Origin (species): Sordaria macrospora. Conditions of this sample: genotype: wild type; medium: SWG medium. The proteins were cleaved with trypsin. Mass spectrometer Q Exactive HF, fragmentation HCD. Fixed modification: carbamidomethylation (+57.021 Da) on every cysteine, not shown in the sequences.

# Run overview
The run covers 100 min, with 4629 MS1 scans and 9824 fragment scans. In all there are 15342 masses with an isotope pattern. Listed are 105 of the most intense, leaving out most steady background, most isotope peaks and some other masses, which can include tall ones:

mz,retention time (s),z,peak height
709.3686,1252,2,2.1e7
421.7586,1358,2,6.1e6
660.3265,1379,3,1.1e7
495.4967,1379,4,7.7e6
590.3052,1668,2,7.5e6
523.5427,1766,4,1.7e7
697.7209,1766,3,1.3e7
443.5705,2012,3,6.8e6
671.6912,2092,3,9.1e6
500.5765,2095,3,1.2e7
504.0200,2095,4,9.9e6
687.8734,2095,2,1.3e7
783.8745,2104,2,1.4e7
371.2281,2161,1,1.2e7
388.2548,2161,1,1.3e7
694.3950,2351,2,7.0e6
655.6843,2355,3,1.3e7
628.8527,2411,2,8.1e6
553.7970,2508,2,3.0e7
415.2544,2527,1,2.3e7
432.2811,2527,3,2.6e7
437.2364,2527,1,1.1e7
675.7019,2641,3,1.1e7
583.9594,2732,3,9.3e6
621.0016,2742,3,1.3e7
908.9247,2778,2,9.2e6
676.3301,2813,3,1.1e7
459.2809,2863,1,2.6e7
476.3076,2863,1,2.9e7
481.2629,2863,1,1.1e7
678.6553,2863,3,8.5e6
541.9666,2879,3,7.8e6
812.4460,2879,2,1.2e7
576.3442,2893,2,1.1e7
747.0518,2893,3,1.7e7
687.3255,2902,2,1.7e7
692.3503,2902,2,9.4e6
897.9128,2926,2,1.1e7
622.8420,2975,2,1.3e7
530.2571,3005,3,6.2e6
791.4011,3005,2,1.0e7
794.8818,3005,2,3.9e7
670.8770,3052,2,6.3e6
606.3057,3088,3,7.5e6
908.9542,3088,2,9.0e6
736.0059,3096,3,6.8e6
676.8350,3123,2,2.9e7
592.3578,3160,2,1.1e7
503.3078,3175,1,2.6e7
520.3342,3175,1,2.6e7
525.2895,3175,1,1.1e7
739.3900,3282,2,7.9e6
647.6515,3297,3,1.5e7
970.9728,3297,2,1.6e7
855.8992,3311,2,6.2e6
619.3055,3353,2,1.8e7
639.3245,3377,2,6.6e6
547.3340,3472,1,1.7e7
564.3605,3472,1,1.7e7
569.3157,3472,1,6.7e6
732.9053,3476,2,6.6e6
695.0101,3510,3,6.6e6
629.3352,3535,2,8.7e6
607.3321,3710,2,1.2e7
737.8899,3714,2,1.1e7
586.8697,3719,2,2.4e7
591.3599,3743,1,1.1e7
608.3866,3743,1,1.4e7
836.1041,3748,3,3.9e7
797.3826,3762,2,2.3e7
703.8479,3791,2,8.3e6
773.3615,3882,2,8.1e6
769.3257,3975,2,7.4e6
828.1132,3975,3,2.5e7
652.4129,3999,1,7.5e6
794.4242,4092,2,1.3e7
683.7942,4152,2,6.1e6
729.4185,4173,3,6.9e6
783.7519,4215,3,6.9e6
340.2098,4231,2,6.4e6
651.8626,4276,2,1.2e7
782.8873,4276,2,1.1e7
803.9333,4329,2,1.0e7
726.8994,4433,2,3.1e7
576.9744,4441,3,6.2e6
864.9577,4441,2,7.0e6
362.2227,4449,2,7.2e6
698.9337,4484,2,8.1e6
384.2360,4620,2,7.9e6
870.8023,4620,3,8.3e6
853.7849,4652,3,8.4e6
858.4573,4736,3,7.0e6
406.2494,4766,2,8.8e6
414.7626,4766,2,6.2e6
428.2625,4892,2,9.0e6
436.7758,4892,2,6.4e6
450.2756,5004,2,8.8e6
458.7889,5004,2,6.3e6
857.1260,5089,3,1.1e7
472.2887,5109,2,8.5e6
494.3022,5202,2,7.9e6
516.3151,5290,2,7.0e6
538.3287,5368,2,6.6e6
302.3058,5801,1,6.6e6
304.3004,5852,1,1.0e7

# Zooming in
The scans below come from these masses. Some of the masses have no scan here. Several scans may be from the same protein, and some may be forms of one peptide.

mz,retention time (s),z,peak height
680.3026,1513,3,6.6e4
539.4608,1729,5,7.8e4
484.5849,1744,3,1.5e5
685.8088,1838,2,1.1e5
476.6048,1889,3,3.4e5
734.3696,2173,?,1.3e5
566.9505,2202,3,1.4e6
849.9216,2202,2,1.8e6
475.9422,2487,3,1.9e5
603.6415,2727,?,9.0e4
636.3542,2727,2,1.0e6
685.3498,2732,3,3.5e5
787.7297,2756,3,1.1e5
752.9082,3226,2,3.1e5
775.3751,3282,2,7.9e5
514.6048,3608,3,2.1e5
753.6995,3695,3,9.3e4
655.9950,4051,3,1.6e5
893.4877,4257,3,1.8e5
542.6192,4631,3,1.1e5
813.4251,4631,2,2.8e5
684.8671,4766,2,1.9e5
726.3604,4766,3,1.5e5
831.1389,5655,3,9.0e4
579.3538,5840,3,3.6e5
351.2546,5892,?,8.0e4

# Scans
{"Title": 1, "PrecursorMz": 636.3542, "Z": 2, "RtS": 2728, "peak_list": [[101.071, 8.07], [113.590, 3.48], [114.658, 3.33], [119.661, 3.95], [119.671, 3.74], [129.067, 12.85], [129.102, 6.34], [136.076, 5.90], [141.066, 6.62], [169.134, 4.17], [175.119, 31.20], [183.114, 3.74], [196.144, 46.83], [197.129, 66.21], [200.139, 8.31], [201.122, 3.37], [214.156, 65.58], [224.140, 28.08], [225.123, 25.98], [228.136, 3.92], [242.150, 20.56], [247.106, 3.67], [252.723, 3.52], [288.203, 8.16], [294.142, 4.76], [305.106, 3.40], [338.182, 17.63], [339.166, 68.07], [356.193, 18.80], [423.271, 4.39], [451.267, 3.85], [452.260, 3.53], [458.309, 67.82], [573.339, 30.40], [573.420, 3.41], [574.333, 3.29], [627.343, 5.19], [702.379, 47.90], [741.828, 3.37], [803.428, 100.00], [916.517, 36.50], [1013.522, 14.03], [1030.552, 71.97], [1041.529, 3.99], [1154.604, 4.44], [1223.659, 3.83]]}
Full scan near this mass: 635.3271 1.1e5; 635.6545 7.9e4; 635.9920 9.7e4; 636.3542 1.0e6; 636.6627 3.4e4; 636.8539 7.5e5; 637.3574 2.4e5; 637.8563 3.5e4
Best match: QLNLTEDGLLR (confidence 0.99)
From: 1,4-alpha-glucan-branching enzyme (SMACR_04163, A0A8S8ZS78)
Fragment annotation:
* 803.428 = y7
* 1030.552 = y9
* 339.166 = b3-NH3
* 458.309 = y4
* 214.156 = a2
* 702.379 = y6
* 916.517 = y8
* 175.119 = y1
* 573.339 = y5
* 224.140 = b2-H2O
* 225.123 = b2-NH3
* 242.150 = b2
* 356.193 = b3
* 338.182 = b3-H2O
* 1013.522 = y9-NH3
* 200.139 = internal LN-CO
* 288.203 = y2
* 101.071 = a1
* 627.343 = precursor-H2O++
* 228.136 = internal LN
* 451.267 = b4-H2O

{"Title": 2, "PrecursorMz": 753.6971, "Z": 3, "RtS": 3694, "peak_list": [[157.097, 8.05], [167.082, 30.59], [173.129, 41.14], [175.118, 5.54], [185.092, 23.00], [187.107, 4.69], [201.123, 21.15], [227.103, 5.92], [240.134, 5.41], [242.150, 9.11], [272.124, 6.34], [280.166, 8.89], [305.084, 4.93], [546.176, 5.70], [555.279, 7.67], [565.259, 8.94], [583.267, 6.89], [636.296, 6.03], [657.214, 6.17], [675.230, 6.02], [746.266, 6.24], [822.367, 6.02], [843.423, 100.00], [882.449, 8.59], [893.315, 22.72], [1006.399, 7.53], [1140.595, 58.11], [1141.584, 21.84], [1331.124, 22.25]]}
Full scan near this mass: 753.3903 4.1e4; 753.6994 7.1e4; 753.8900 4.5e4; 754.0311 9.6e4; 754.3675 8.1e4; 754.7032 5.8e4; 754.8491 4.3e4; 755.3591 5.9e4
Best match: EDM(+15.99)ETAAELLPSIPEDQLNK (confidence 0.60); or another sequence or form (confidence 0.40)
From: Coatomer subunit beta' (SMACR_03013, A0A8S8ZFS9), if the peptide is right
Fragment annotation:
* 843.423 = y7
* 1140.595 = y10
* 173.129 = internal SI-CO
* 167.082 = internal PS-H2O
* 185.092 = internal PS
* 893.315 = b8
* 201.123 = internal SI
* 242.150 = internal QL
* 157.097 = internal PS-CO
* 1006.399 = b9
* 272.124 = internal AAE
* 746.266 = b7-H2O
* 675.230 = b6-H2O
* 227.103 = internal PE

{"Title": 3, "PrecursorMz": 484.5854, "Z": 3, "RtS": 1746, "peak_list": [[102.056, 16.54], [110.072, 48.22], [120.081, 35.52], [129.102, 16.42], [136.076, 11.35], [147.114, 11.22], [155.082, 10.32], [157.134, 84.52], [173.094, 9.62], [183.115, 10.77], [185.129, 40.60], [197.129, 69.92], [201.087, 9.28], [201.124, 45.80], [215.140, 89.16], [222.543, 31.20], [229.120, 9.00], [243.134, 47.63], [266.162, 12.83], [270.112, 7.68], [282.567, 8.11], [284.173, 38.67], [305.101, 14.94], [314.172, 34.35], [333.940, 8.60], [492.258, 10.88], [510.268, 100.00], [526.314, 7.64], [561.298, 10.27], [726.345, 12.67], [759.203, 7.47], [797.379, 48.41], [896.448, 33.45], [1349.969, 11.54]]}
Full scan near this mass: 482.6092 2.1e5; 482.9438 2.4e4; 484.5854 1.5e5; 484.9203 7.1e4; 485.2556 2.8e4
Best match: ELALEVATDPEHK (confidence 0.99)
From: Coatomer subunit beta' (SMACR_03013, A0A8S8ZFS9)
Fragment annotation:
* 510.268 = y4
* 215.140 = a2
* 157.134 = internal LA-CO
* 797.379 = y7
* 110.072 = Imm-H
* 243.134 = b2
* 201.124 = internal EV-CO
* 185.129 = internal LA
* 284.173 = y2
* 314.172 = b3
* 896.448 = y8
* 102.056 = a1
* 129.102 = y1-H2O
* 266.162 = y2-H2O
* 726.345 = y6
* 147.114 = y1
* 492.258 = y4-H2O
* 155.082 = internal AT-H2O
* 173.094 = internal AT
* 229.120 = internal EV

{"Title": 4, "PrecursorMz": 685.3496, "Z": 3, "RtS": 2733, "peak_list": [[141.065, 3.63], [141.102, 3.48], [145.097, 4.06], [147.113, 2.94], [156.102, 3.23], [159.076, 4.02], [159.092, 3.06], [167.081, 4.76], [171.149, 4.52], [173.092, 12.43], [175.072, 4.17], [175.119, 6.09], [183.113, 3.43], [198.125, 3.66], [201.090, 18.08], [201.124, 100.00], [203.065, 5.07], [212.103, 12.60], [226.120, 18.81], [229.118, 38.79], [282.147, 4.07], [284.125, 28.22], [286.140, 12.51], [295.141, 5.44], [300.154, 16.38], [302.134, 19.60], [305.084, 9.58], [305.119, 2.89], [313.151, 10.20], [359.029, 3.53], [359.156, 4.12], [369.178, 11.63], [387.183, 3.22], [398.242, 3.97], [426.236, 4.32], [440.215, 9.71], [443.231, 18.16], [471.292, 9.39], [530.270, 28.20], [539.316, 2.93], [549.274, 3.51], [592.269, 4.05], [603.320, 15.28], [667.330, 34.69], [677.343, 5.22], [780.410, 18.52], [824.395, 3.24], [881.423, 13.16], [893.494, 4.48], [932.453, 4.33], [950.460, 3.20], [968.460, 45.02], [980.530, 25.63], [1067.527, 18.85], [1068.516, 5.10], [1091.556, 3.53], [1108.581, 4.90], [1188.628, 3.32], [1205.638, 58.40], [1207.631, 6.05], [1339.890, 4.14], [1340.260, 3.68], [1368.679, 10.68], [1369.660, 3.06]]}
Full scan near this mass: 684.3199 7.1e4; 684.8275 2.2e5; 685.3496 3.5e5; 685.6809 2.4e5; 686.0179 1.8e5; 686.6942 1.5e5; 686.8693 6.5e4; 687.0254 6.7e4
Best match: DLGTAEVYPQSLIHSPNGR (confidence 0.99)
From: Coatomer subunit beta' (SMACR_03013, A0A8S8ZFS9)
Fragment annotation:
* 201.124 = a2
* 1205.638 = y11
* 229.118 = b2
* 667.330 = y6
* 284.125 = internal TAE-H2O
* 530.270 = y5
* 980.530 = y9
* 302.134 = internal TAE
* 226.120 = internal PQ
* 780.410 = y7
* 443.231 = y4
* 300.154 = internal AEV
* 603.320 = y11++
* 212.103 = internal PN
* 286.140 = b3
* 173.092 = internal TA
* 369.178 = b4-H2O
* 1368.679 = y12
* 313.151 = internal PQS
* 440.215 = b5-H2O
* 175.119 = y1
* 295.141 = internal PQS-H2O
* 1108.581 = y10
* 893.494 = y8
* 426.236 = internal PQSL
* 359.156 = internal GTAE
* 282.147 = internal AEV-H2O
* 145.097 = internal TA-CO
* 159.076 = internal GT
* 198.125 = internal PQ-CO
* 141.065 = internal GT-H2O
* 1091.556 = y10-NH3
* 1188.628 = y11-NH3
* 387.183 = b4
* 539.316 = internal PQSLI

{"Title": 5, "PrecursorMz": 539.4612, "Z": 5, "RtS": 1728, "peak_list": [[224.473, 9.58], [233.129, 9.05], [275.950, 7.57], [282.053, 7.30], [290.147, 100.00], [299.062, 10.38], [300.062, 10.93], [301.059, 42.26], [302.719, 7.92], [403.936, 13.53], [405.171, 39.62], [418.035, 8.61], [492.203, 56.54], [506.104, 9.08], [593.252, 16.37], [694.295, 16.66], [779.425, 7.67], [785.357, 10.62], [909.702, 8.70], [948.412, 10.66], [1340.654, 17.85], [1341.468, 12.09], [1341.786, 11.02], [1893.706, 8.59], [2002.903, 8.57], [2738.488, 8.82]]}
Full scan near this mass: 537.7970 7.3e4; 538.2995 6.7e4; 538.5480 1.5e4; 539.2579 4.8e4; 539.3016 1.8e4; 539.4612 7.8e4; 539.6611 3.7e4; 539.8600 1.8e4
Best match: GVNHVDYYPHSDKPYLLTTSDDR isolated at M+1 (confidence 0.90)
From: Coatomer subunit beta' (SMACR_03013, A0A8S8ZFS9)
Fragment annotation:
* 290.147 = y2
* 492.203 = y4
* 405.171 = y3
* 694.295 = y6
* 593.252 = y5
* 948.412 = b8
* 785.357 = b7

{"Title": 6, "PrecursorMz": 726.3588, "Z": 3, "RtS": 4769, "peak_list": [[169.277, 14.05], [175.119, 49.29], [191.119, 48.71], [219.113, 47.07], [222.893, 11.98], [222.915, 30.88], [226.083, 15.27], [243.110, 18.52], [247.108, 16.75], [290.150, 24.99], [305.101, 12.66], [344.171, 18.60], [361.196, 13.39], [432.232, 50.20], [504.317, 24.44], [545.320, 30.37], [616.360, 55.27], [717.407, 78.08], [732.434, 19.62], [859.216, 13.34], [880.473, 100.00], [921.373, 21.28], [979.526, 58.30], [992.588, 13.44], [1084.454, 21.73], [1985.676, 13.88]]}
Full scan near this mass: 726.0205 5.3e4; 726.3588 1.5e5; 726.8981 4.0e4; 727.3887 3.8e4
Best match: FAAICGDGEYIVYTALAWR isolated at M+1 (confidence 0.99)
From: Coatomer subunit beta' (SMACR_03013, A0A8S8ZFS9)
Fragment annotation:
* 880.473 = y7
* 717.407 = y6
* 979.526 = y8
* 616.360 = y5
* 432.232 = y3
* 175.119 = y1
* 191.119 = a2
* 219.113 = b2
* 545.320 = y4
* 290.150 = b3
* 1084.454 = b10
* 921.373 = b9
* 344.171 = y2-NH3
* 361.196 = y2

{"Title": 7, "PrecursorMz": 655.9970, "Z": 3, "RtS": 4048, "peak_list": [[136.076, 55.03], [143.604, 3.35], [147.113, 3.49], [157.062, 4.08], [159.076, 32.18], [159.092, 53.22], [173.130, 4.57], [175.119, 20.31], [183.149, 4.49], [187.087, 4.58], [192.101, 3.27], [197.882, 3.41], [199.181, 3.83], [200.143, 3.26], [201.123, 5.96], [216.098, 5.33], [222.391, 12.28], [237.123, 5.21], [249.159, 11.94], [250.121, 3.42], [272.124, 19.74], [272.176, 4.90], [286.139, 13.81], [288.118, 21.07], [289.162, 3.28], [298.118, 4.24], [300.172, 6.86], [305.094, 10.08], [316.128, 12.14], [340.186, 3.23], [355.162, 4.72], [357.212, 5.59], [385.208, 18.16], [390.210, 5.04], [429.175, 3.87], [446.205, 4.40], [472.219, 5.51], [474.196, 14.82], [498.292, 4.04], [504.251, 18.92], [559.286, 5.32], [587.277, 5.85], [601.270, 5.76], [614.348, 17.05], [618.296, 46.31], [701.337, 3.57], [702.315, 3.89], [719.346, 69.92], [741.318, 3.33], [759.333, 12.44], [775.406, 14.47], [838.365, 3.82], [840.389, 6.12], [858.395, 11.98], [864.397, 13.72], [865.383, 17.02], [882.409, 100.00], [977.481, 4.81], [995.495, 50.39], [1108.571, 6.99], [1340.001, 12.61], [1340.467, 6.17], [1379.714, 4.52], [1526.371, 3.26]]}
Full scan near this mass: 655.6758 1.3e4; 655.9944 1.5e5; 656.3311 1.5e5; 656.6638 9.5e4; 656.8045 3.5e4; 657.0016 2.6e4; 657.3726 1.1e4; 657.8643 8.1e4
Best match: SAEWLGDVLIYTNNTNR (confidence 0.99)
From: Coatomer subunit beta' (SMACR_03013, A0A8S8ZFS9)
Fragment annotation:
* 882.409 = y7
* 719.346 = y6
* 136.076 = Imm-Y
* 159.092 = Imm-W
* 995.495 = y8
* 618.296 = y5
* 159.076 = b2
* 288.118 = b3
* 175.119 = y1
* 272.124 = internal GDV
* 504.251 = y4
* 385.208 = internal LGDV
* 865.383 = y7-NH3
* 474.196 = b4
* 286.139 = internal LGD
* 864.397 = y7-H2O
* 759.333 = b7
* 316.128 = internal EW
* 858.395 = b8
* 1108.571 = y9
* 300.172 = internal WL
* 840.389 = b8-H2O
* 587.277 = b5
* 601.270 = y5-NH3
* 472.219 = internal WLGD
* 216.098 = internal TN
* 559.286 = a5
* 390.210 = y3
* 272.176 = internal WL-CO
* 977.481 = y8-H2O
* 1379.714 = y12
* 446.205 = a4
* 298.118 = internal EW-H2O
* 702.315 = y6-NH3
* 701.337 = y6-H2O
* 741.318 = b7-H2O
* 289.162 = y2

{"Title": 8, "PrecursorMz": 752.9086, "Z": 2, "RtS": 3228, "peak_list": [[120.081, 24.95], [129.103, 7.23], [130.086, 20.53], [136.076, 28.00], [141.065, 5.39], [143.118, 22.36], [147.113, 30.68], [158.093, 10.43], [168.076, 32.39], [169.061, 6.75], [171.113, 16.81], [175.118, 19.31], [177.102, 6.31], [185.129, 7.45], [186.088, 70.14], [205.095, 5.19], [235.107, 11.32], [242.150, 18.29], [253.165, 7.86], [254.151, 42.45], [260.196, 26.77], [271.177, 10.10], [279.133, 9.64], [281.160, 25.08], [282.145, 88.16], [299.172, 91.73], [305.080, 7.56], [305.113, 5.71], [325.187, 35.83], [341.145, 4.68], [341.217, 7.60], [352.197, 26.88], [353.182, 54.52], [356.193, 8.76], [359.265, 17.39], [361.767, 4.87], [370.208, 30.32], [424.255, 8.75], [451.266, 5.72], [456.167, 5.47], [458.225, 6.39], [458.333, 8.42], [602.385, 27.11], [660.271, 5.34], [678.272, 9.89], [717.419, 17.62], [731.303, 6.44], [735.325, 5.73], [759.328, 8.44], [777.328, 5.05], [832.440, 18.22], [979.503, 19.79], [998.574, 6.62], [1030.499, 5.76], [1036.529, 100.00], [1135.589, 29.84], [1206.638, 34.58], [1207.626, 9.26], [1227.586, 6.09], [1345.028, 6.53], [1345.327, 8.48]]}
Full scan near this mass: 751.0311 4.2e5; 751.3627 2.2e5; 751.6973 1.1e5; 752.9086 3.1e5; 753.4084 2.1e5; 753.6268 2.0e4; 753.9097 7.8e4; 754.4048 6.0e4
Best match: QGIAVGFDDGSVVIK (confidence 0.99)
From: Coatomer subunit beta' (SMACR_03013, A0A8S8ZFS9)
Fragment annotation:
* 1036.529 = y10
* 299.172 = b3
* 282.145 = b3-NH3
* 186.088 = b2
* 353.182 = b4-NH3
* 1206.638 = y12
* 168.076 = b2-H2O
* 147.113 = y1
* 370.208 = b4
* 1135.589 = y11
* 602.385 = y6
* 352.197 = b4-H2O
* 260.196 = y2
* 281.160 = b3-H2O
* 120.081 = Imm-F
* 143.118 = internal GI-CO
* 130.086 = y1-NH3
* 979.503 = y9
* 242.150 = internal GIA
* 832.440 = y8
* 717.419 = y7
* 359.265 = y3
* 171.113 = internal GI
* 158.093 = a2
* 271.177 = a3
* 458.333 = y4
* 341.217 = internal GIAV
* 185.129 = internal IA
* 129.103 = y1-H2O
* 169.061 = b2-NH3
* 177.102 = internal GF-CO
* 1227.586 = b13-H2O
* 451.266 = b5-H2O
* 205.095 = internal GF

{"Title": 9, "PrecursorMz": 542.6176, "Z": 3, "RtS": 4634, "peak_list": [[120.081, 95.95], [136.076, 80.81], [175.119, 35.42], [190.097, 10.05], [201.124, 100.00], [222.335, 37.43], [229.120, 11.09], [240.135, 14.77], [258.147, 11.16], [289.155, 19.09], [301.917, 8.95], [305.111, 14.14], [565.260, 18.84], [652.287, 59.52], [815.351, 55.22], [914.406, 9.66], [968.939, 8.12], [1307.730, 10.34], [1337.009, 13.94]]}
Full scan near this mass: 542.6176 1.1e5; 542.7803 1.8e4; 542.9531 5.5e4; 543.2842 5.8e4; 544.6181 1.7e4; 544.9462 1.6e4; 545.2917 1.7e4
Best match: DLGSLLLVYSSTSDR (confidence 0.90)
From: Coatomer subunit beta' (SMACR_03013, A0A8S8ZFS9)
Fragment annotation:
* 201.124 = a2
* 136.076 = Imm-Y
* 652.287 = y6
* 815.351 = y7
* 175.119 = y1
* 565.260 = y5
* 258.147 = a3
* 229.120 = b2
* 914.406 = y8

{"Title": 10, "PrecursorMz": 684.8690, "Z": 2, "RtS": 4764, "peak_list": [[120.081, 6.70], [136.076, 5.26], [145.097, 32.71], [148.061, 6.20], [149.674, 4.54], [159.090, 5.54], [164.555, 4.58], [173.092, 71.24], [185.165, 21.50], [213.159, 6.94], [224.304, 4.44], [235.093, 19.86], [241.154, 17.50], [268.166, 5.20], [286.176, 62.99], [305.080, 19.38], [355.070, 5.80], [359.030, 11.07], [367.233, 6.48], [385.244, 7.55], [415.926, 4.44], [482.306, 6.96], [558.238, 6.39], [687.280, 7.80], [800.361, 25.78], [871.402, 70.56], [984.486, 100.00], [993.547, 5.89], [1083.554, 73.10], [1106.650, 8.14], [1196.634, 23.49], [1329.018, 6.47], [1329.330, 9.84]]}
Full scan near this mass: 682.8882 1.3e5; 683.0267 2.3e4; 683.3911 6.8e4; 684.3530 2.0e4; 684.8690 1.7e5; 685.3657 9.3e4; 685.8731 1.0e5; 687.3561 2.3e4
Best match: TAIVLALESTLSE and a sodium ion in place of a proton (+21.982 Da), position not fixed by the fragments (confidence 0.90)
From: 1,4-alpha-glucan-branching enzyme (SMACR_04163, A0A8S8ZS78)
Fragment annotation:
* 984.486 = y9
* 1083.554 = y10
* 173.092 = b2
* 871.402 = y8
* 286.176 = b3
* 145.097 = a2
* 800.361 = y7
* 1196.634 = y11
* 185.165 = internal IV-CO
* 235.093 = y2
* 687.280 = y6
* 385.244 = b4
* 213.159 = internal IV
* 367.233 = b4-H2O
* 148.061 = y1
* 268.166 = b3-H2O

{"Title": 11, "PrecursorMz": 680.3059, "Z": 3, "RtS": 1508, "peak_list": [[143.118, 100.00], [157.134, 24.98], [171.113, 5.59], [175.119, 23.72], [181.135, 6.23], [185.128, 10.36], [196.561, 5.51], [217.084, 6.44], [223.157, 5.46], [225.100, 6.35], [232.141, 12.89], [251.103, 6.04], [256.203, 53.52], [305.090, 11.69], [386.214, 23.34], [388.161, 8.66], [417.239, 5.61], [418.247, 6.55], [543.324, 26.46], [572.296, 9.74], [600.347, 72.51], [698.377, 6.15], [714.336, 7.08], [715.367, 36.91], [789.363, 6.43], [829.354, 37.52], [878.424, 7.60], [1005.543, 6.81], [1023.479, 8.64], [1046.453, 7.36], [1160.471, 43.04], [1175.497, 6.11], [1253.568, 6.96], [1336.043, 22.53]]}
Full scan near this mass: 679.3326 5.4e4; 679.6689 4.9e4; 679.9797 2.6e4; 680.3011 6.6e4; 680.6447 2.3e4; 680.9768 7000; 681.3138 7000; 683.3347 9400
Best match: ALREDEDTDDYDGPTIGR isolated at M+1 (confidence 0.99)
From: non-specific serine/threonine protein kinase (SMACR_03134, A0A8S9A0L4)
Fragment annotation:
* 143.118 = internal IG-CO
* 600.347 = y6
* 1160.471 = b10
* 829.354 = b7
* 715.367 = y7
* 543.324 = y5
* 157.134 = a2
* 175.119 = y1
* 232.141 = y2
* 185.128 = b2
* 878.424 = y8
* 714.336 = b6
* 217.084 = internal DT
* 171.113 = internal IG

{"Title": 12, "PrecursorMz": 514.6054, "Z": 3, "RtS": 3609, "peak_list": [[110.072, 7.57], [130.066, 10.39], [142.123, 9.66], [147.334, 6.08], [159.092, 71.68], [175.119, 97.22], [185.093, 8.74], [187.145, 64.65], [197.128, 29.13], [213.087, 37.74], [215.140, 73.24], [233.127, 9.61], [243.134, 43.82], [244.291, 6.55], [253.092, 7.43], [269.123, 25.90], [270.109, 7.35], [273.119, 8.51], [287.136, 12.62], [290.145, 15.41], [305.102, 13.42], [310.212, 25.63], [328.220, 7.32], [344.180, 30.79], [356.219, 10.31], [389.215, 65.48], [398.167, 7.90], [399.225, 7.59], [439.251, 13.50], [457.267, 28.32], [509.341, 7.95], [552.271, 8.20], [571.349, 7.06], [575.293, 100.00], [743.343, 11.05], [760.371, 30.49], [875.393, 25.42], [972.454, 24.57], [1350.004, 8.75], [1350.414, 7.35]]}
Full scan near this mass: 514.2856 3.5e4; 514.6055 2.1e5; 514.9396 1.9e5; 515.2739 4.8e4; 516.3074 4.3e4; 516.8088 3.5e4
Best match: ITLELPDGQWVDR (confidence 0.99)
From: 1,4-alpha-glucan-branching enzyme (SMACR_04163, A0A8S8ZS78)
Fragment annotation:
* 575.293 = y4
* 175.119 = y1
* 215.140 = b2
* 159.092 = Imm-W
* 389.215 = y3
* 187.145 = a2
* 243.134 = internal LE
* 213.087 = internal PD
* 344.180 = internal TLE
* 760.371 = y6
* 197.128 = b2-H2O
* 457.267 = b4
* 310.212 = b3-H2O
* 875.393 = y7
* 972.454 = y8
* 290.145 = y2
* 439.251 = b4-H2O
* 743.343 = y6-NH3
* 356.219 = internal LEL
* 185.093 = internal PD-CO
* 273.119 = y2-NH3
* 398.167 = internal PDGQ
* 270.109 = internal PDG
* 328.220 = b3

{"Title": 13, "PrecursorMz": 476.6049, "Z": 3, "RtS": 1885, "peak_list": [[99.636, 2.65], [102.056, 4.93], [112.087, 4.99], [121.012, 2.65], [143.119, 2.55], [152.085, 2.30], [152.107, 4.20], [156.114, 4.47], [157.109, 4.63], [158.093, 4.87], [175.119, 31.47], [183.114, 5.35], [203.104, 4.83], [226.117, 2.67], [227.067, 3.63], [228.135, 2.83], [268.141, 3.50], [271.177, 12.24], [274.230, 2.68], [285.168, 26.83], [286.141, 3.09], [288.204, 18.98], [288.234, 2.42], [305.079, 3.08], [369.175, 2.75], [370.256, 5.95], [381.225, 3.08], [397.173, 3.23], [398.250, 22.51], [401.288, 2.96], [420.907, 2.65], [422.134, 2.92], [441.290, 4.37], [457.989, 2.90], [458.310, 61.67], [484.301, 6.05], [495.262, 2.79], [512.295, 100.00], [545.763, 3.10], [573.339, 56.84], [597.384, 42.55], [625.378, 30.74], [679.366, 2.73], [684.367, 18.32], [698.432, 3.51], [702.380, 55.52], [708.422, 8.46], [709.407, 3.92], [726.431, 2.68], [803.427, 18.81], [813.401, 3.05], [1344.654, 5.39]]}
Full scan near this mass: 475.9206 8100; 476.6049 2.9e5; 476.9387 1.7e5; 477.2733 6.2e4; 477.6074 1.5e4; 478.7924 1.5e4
Compared with scan 1, this peptide measures about 156.10 Da heavier. Shared peaks include scan 1's y1, y2, y4, y5, y6 and y7. Shifted by that mass: scan 1's b2 to 398.250 (b3 here), b3 to 512.295 (b4 here).
Best match: RQLNLTEDGLLR (confidence 0.99)
From: 1,4-alpha-glucan-branching enzyme (SMACR_04163, A0A8S8ZS78)
Fragment annotation:
* 512.295 = b4
* 458.310 = y4
* 573.339 = y5
* 702.380 = y6
* 597.384 = a5
* 175.119 = y1
* 625.378 = b5
* 285.168 = b2
* 398.250 = b3
* 288.204 = y2
* 803.427 = y7
* 684.367 = y6-H2O
* 271.177 = y2-NH3
* 708.422 = b6-H2O
* 484.301 = a4
* 370.256 = a3
* 112.087 = Imm-R-NH3
* 102.056 = Imm-E
* 158.093 = y1-NH3
* 157.109 = y1-H2O
* 709.407 = b6-NH3
* 698.432 = a6
* 268.141 = b2-NH3
* 286.141 = internal DGL
* 381.225 = b3-NH3
* 401.288 = y3
* 228.135 = internal LN
* 726.431 = b6

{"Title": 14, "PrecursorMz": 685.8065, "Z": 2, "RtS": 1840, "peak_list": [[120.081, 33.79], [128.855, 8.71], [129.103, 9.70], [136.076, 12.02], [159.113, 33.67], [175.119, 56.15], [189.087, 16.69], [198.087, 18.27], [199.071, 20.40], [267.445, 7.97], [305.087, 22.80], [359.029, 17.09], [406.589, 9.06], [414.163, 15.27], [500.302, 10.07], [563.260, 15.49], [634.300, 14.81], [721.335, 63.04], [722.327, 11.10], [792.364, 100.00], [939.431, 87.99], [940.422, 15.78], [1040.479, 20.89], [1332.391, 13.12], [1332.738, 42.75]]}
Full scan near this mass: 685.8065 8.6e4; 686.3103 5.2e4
Best match: DTNTFASACLDR (confidence 0.99)
From: Coatomer subunit beta' (SMACR_03013, A0A8S8ZFS9)
Fragment annotation:
* 792.364 = y7
* 939.431 = y8
* 721.335 = y6
* 175.119 = y1
* 120.081 = Imm-F
* 1040.479 = y9
* 199.071 = b2-H2O
* 189.087 = a2
* 563.260 = y4
* 414.163 = b4-H2O
* 634.300 = y5

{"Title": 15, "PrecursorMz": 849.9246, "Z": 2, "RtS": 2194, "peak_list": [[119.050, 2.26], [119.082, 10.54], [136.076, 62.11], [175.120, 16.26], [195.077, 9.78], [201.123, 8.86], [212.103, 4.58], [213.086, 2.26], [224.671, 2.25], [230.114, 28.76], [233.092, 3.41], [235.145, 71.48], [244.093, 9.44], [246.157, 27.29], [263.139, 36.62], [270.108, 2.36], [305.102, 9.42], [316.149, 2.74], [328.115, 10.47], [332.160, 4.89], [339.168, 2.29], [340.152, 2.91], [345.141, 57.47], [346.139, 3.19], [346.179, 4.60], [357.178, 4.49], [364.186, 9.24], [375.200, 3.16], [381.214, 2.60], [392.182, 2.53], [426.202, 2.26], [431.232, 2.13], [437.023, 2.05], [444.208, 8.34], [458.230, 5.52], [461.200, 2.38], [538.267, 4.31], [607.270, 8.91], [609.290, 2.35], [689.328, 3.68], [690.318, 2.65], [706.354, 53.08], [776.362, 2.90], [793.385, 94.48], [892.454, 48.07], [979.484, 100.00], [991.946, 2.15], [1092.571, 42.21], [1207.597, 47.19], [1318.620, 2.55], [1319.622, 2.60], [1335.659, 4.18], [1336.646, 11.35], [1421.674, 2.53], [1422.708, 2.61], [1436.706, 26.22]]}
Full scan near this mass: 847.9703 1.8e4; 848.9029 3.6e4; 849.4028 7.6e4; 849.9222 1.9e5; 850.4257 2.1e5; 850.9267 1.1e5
Best match: YVTQDLSVSPAYEAR (confidence 0.99)
From: 1,4-alpha-glucan-branching enzyme (SMACR_04163, A0A8S8ZS78)
Fragment annotation:
* 979.484 = y9
* 793.385 = y7
* 235.145 = a2
* 136.076 = Imm-Y
* 345.141 = internal TQD
* 706.354 = y6
* 892.454 = y8
* 1207.597 = y11
* 1092.571 = y10
* 263.139 = b2
* 230.114 = internal TQ
* 246.157 = y2
* 1436.706 = y13
* 175.120 = y1
* 244.093 = internal QD
* 364.186 = b3
* 607.270 = b5
* 201.123 = internal VT
* 444.208 = internal VTQD
* 332.160 = internal PAY
* 346.179 = b3-H2O
* 212.103 = internal TQ-H2O
* 357.178 = internal QDL
* 538.267 = y4
* 1335.659 = y12
* 689.328 = y6-NH3
* 375.200 = y3
* 776.362 = y7-NH3
* 316.149 = internal DLS
* 1319.622 = y12-NH3 M+1
* 1318.620 = y12-NH3
* 461.200 = internal PAYE

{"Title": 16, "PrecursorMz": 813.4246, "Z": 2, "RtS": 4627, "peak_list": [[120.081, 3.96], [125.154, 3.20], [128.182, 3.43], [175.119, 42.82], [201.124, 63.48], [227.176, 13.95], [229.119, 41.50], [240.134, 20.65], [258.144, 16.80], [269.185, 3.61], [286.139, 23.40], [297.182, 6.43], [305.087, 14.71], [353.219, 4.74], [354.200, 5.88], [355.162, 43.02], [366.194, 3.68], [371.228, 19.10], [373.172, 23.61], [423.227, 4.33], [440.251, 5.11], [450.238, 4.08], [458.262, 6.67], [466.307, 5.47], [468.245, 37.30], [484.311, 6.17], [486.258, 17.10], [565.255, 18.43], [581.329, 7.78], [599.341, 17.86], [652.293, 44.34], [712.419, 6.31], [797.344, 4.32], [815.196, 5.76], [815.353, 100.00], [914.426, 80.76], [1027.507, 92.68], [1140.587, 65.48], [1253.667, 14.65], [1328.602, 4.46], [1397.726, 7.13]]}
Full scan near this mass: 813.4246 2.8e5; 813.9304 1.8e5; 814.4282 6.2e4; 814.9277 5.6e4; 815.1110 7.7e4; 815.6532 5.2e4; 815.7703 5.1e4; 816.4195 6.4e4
Same neutral mass as scan 9, in a different charge state and at about the same time. Recurring here: scan 9's b2, y1, y5, y6, y7 and y8.
Best match: DLGSLLLVYSSTSDR (confidence 0.99)
From: Coatomer subunit beta' (SMACR_03013, A0A8S8ZFS9)
Fragment annotation:
* 815.353 = y7
* 1027.507 = y9
* 914.426 = y8
* 1140.587 = y10
* 201.124 = a2
* 652.293 = y6
* 355.162 = b4-H2O
* 175.119 = y1
* 229.119 = b2
* 468.245 = b5-H2O
* 373.172 = b4
* 286.139 = b3
* 371.228 = internal LGSL
* 565.255 = y5
* 599.341 = b6
* 486.258 = b5
* 258.144 = a3
* 1253.667 = y11
* 227.176 = internal LL
* 581.329 = b6-H2O
* 1397.726 = y13
* 458.262 = a5
* 712.419 = b7
* 797.344 = y7-H2O

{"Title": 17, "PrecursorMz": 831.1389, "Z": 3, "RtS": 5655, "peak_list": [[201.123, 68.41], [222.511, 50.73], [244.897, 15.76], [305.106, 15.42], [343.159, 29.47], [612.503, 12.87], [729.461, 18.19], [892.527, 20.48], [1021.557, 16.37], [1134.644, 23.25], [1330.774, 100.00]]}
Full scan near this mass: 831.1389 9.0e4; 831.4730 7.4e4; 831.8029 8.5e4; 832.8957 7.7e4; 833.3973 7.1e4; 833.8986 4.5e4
Best match: DLNVTSFALSLPVLEYQTLVLR (confidence 0.90)
From: Coatomer subunit beta' (SMACR_03013, A0A8S8ZFS9)
Fragment annotation:
* 1330.774 = y11
* 201.123 = a2
* 343.159 = b3
* 1134.644 = y9
* 892.527 = y7
* 729.461 = y6
* 1021.557 = y8

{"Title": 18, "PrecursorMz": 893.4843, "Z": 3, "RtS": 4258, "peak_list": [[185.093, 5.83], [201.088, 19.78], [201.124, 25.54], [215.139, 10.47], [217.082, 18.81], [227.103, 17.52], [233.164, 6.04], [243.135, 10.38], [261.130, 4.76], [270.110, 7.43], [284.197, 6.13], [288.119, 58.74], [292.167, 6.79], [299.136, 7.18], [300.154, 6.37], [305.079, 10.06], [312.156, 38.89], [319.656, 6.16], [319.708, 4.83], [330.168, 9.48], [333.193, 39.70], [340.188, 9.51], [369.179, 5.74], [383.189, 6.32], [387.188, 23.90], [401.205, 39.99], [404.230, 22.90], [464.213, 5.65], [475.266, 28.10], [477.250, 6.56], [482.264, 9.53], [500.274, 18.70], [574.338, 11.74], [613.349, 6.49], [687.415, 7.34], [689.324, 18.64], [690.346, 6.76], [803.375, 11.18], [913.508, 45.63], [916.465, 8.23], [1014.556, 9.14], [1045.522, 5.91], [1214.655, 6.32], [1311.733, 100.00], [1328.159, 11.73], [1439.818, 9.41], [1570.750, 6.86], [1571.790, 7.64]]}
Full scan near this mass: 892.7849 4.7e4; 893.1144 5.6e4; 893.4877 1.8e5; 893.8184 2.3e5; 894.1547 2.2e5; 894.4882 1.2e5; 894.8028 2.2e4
Best match: LSEAVLFSQTYKPSLTPELVAAWK (confidence 0.99)
From: Coatomer subunit beta' (SMACR_03013, A0A8S8ZFS9)
Fragment annotation:
* 1311.733 = y12
* 288.119 = internal SEA
* 913.508 = y8
* 401.205 = b4
* 333.193 = y2
* 312.156 = b3-H2O
* 475.266 = y4
* 201.124 = b2
* 387.188 = internal SEAV
* 404.230 = y3
* 201.088 = internal EA
* 217.082 = internal SE
* 500.274 = b5
* 227.103 = internal PE
* 574.338 = y5
* 215.139 = internal LT
* 243.135 = internal EL
* 482.264 = b5-H2O
* 340.188 = internal PEL
* 330.168 = b3
* 1439.818 = y13
* 1014.556 = y9
* 270.110 = internal SEA-H2O
* 687.415 = y6
* 292.167 = internal YK
* 613.349 = b6
* 300.154 = internal EAV
* 383.189 = b4-H2O
* 1214.655 = y11
* 284.197 = internal AVL
* 185.093 = internal PS
* 464.213 = internal FSQT

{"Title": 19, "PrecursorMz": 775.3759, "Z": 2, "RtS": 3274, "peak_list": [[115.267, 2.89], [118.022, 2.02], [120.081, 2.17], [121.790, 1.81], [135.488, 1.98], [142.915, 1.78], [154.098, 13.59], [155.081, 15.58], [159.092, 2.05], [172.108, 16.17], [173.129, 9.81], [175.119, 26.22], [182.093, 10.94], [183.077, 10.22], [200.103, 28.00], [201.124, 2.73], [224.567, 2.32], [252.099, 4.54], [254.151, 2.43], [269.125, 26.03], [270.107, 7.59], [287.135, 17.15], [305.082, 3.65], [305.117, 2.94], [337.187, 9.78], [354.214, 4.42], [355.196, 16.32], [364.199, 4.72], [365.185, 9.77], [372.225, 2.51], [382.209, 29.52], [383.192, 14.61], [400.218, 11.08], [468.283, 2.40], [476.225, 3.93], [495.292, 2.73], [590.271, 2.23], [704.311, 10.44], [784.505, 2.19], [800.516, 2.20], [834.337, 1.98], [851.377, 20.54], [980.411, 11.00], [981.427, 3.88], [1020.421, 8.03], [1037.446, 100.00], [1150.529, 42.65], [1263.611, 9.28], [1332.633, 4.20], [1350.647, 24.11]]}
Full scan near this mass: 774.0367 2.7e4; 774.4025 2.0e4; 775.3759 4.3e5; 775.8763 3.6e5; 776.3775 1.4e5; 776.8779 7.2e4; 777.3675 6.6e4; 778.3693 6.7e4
Best match: QASLIGEFNNWDR (confidence 0.99)
From: 1,4-alpha-glucan-branching enzyme (SMACR_04163, A0A8S8ZS78)
Fragment annotation:
* 1037.446 = y8
* 1150.529 = y9
* 382.209 = b4-H2O
* 200.103 = b2
* 175.119 = y1
* 269.125 = b3-H2O
* 1350.647 = y11
* 851.377 = y6
* 287.135 = b3
* 172.108 = a2
* 383.192 = b4-NH3
* 400.218 = b4
* 182.093 = b2-H2O
* 704.311 = y5
* 183.077 = b2-NH3
* 173.129 = internal SL-CO
* 1263.611 = y10
* 1020.421 = y8-NH3
* 270.107 = b3-NH3
* 1332.633 = y11-H2O
* 476.225 = y3
* 495.292 = b5-H2O
* 201.124 = internal SL
* 372.225 = a4
* 590.271 = y4
* 120.081 = Imm-F
* 159.092 = Imm-W

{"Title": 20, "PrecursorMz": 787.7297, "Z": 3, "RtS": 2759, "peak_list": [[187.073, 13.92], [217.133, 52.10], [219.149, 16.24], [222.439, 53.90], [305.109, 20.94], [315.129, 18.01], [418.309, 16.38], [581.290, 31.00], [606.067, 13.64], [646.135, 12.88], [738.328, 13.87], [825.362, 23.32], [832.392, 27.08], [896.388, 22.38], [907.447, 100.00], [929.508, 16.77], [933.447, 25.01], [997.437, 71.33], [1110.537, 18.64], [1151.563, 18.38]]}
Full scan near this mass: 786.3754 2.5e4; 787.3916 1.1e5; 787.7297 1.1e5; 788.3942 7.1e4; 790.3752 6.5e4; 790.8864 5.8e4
Best match: AICVHPTQPFVLTASDDM(+15.99)TIK isolated at M+1 (confidence 0.90)
From: Coatomer subunit beta' (SMACR_03013, A0A8S8ZFS9)
Fragment annotation:
* 907.447 = b8
* 997.437 = y9
* 581.290 = b5
* 933.447 = y9-CH4SO
* 825.362 = y7
* 896.388 = y8
* 1110.537 = y10
* 1151.563 = b10
* 738.328 = y6

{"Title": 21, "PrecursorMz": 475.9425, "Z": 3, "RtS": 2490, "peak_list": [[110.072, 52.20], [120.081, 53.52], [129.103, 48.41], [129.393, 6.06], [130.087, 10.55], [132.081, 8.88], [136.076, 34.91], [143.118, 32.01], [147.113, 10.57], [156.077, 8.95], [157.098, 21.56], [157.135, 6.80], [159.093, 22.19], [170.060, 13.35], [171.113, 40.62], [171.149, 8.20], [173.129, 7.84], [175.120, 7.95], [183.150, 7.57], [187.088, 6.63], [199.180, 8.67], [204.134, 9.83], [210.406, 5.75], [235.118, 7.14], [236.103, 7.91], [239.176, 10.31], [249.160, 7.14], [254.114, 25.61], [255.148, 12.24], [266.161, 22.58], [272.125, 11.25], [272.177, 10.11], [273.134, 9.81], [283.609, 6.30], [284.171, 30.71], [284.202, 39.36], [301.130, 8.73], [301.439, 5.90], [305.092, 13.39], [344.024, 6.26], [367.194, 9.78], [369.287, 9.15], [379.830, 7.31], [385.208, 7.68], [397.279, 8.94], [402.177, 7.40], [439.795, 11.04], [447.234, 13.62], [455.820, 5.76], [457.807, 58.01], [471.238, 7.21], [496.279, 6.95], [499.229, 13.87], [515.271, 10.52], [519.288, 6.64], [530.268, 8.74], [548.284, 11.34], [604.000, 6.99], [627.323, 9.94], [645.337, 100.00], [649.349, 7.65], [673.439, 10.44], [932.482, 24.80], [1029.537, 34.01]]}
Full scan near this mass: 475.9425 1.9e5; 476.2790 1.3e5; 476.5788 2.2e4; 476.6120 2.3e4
Best match: IGILPSSLPTYHK (confidence 0.99)
From: non-specific serine/threonine protein kinase (SMACR_03134, A0A8S9A0L4)
Fragment annotation:
* 645.337 = y5
* 110.072 = Imm-H
* 129.103 = y1-H2O
* 171.113 = b2
* 284.202 = b3
* 136.076 = Imm-Y
* 1029.537 = y9
* 143.118 = a2
* 284.171 = y2
* 254.114 = internal PSS-H2O
* 932.482 = y8
* 266.161 = y2-H2O
* 499.229 = internal PTYH
* 447.234 = y3
* 548.284 = y4
* 272.125 = internal PSS
* 147.113 = y1
* 130.087 = y1-NH3
* 515.271 = y9++
* 627.323 = y5-H2O
* 273.134 = internal YH-CO
* 369.287 = a4
* 397.279 = b4
* 530.268 = y4-H2O
* 301.130 = internal YH
* 385.208 = internal LPSS
* 402.177 = internal TYH

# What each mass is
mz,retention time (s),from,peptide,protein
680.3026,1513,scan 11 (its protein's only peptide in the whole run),ALREDEDTDDYDGPTIGR isolated at M+1,non-specific serine/threonine protein kinase (A0A8S9A0L4) (rests on one peptide)
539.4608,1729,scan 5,GVNHVDYYPHSDKPYLLTTSDDR isolated at M+1,Coatomer subunit beta' (A0A8S8ZFS9)
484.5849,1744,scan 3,ELALEVATDPEHK,Coatomer subunit beta' (A0A8S8ZFS9)
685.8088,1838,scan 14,DTNTFASACLDR,Coatomer subunit beta' (A0A8S8ZFS9)
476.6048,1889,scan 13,RQLNLTEDGLLR,"1,4-alpha-glucan-branching enzyme (A0A8S8ZS78)"
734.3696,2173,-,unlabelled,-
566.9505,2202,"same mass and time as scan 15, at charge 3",YVTQDLSVSPAYEAR,"1,4-alpha-glucan-branching enzyme (A0A8S8ZS78)"
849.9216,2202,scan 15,YVTQDLSVSPAYEAR,"1,4-alpha-glucan-branching enzyme (A0A8S8ZS78)"
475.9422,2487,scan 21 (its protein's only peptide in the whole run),IGILPSSLPTYHK,non-specific serine/threonine protein kinase (A0A8S9A0L4) (rests on one peptide)
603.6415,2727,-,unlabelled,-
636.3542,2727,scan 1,QLNLTEDGLLR,"1,4-alpha-glucan-branching enzyme (A0A8S8ZS78)"
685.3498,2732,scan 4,DLGTAEVYPQSLIHSPNGR,Coatomer subunit beta' (A0A8S8ZFS9)
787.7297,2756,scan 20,AICVHPTQPFVLTASDDM(+15.99)TIK isolated at M+1,Coatomer subunit beta' (A0A8S8ZFS9)
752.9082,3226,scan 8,QGIAVGFDDGSVVIK,Coatomer subunit beta' (A0A8S8ZFS9)
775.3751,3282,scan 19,QASLIGEFNNWDR,"1,4-alpha-glucan-branching enzyme (A0A8S8ZS78)"
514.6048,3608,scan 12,ITLELPDGQWVDR,"1,4-alpha-glucan-branching enzyme (A0A8S8ZS78)"
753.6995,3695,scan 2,EDM(+15.99)ETAAELLPSIPEDQLNK (uncertain),"Coatomer subunit beta' (A0A8S8ZFS9), if the peptide is right"
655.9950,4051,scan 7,SAEWLGDVLIYTNNTNR,Coatomer subunit beta' (A0A8S8ZFS9)
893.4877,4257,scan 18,LSEAVLFSQTYKPSLTPELVAAWK,Coatomer subunit beta' (A0A8S8ZFS9)
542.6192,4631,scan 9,DLGSLLLVYSSTSDR,Coatomer subunit beta' (A0A8S8ZFS9)
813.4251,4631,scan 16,DLGSLLLVYSSTSDR,Coatomer subunit beta' (A0A8S8ZFS9)
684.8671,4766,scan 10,TAIVLALESTLSE + a sodium ion in place of a proton (+21.982 Da) (site open),"1,4-alpha-glucan-branching enzyme (A0A8S8ZS78)"
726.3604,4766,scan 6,FAAICGDGEYIVYTALAWR isolated at M+1,Coatomer subunit beta' (A0A8S8ZFS9)
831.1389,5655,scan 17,DLNVTSFALSLPVLEYQTLVLR,Coatomer subunit beta' (A0A8S8ZFS9)
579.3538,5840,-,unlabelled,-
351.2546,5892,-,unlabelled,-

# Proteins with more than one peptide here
- Scans 1, 10, 12, 13, 15 and 19: 6 peptides of 1,4-alpha-glucan-branching enzyme (SMACR_04163, A0A8S8ZS78). These scans cover residues 97-109, 144-156, 163-177, 568-579 and 694-706 of its 706 residues.
- Scans 3, 4, 5, 6, 7, 8, 9, 14, 16, 17, 18 and 20: 11 peptides of Coatomer subunit beta' (SMACR_03013, A0A8S8ZFS9). These scans cover residues 102-122, 152-163, 186-208, 283-297, 345-382, 528-544, 581-602, 634-646, 697-711 and 753-776 of its 855 residues. Scan 2 may belong here too.
- Scans 11 and 21: 2 peptides of non-specific serine/threonine protein kinase (SMACR_03134, A0A8S9A0L4). These scans cover residues 459-471 and 584-601 of its 720 residues.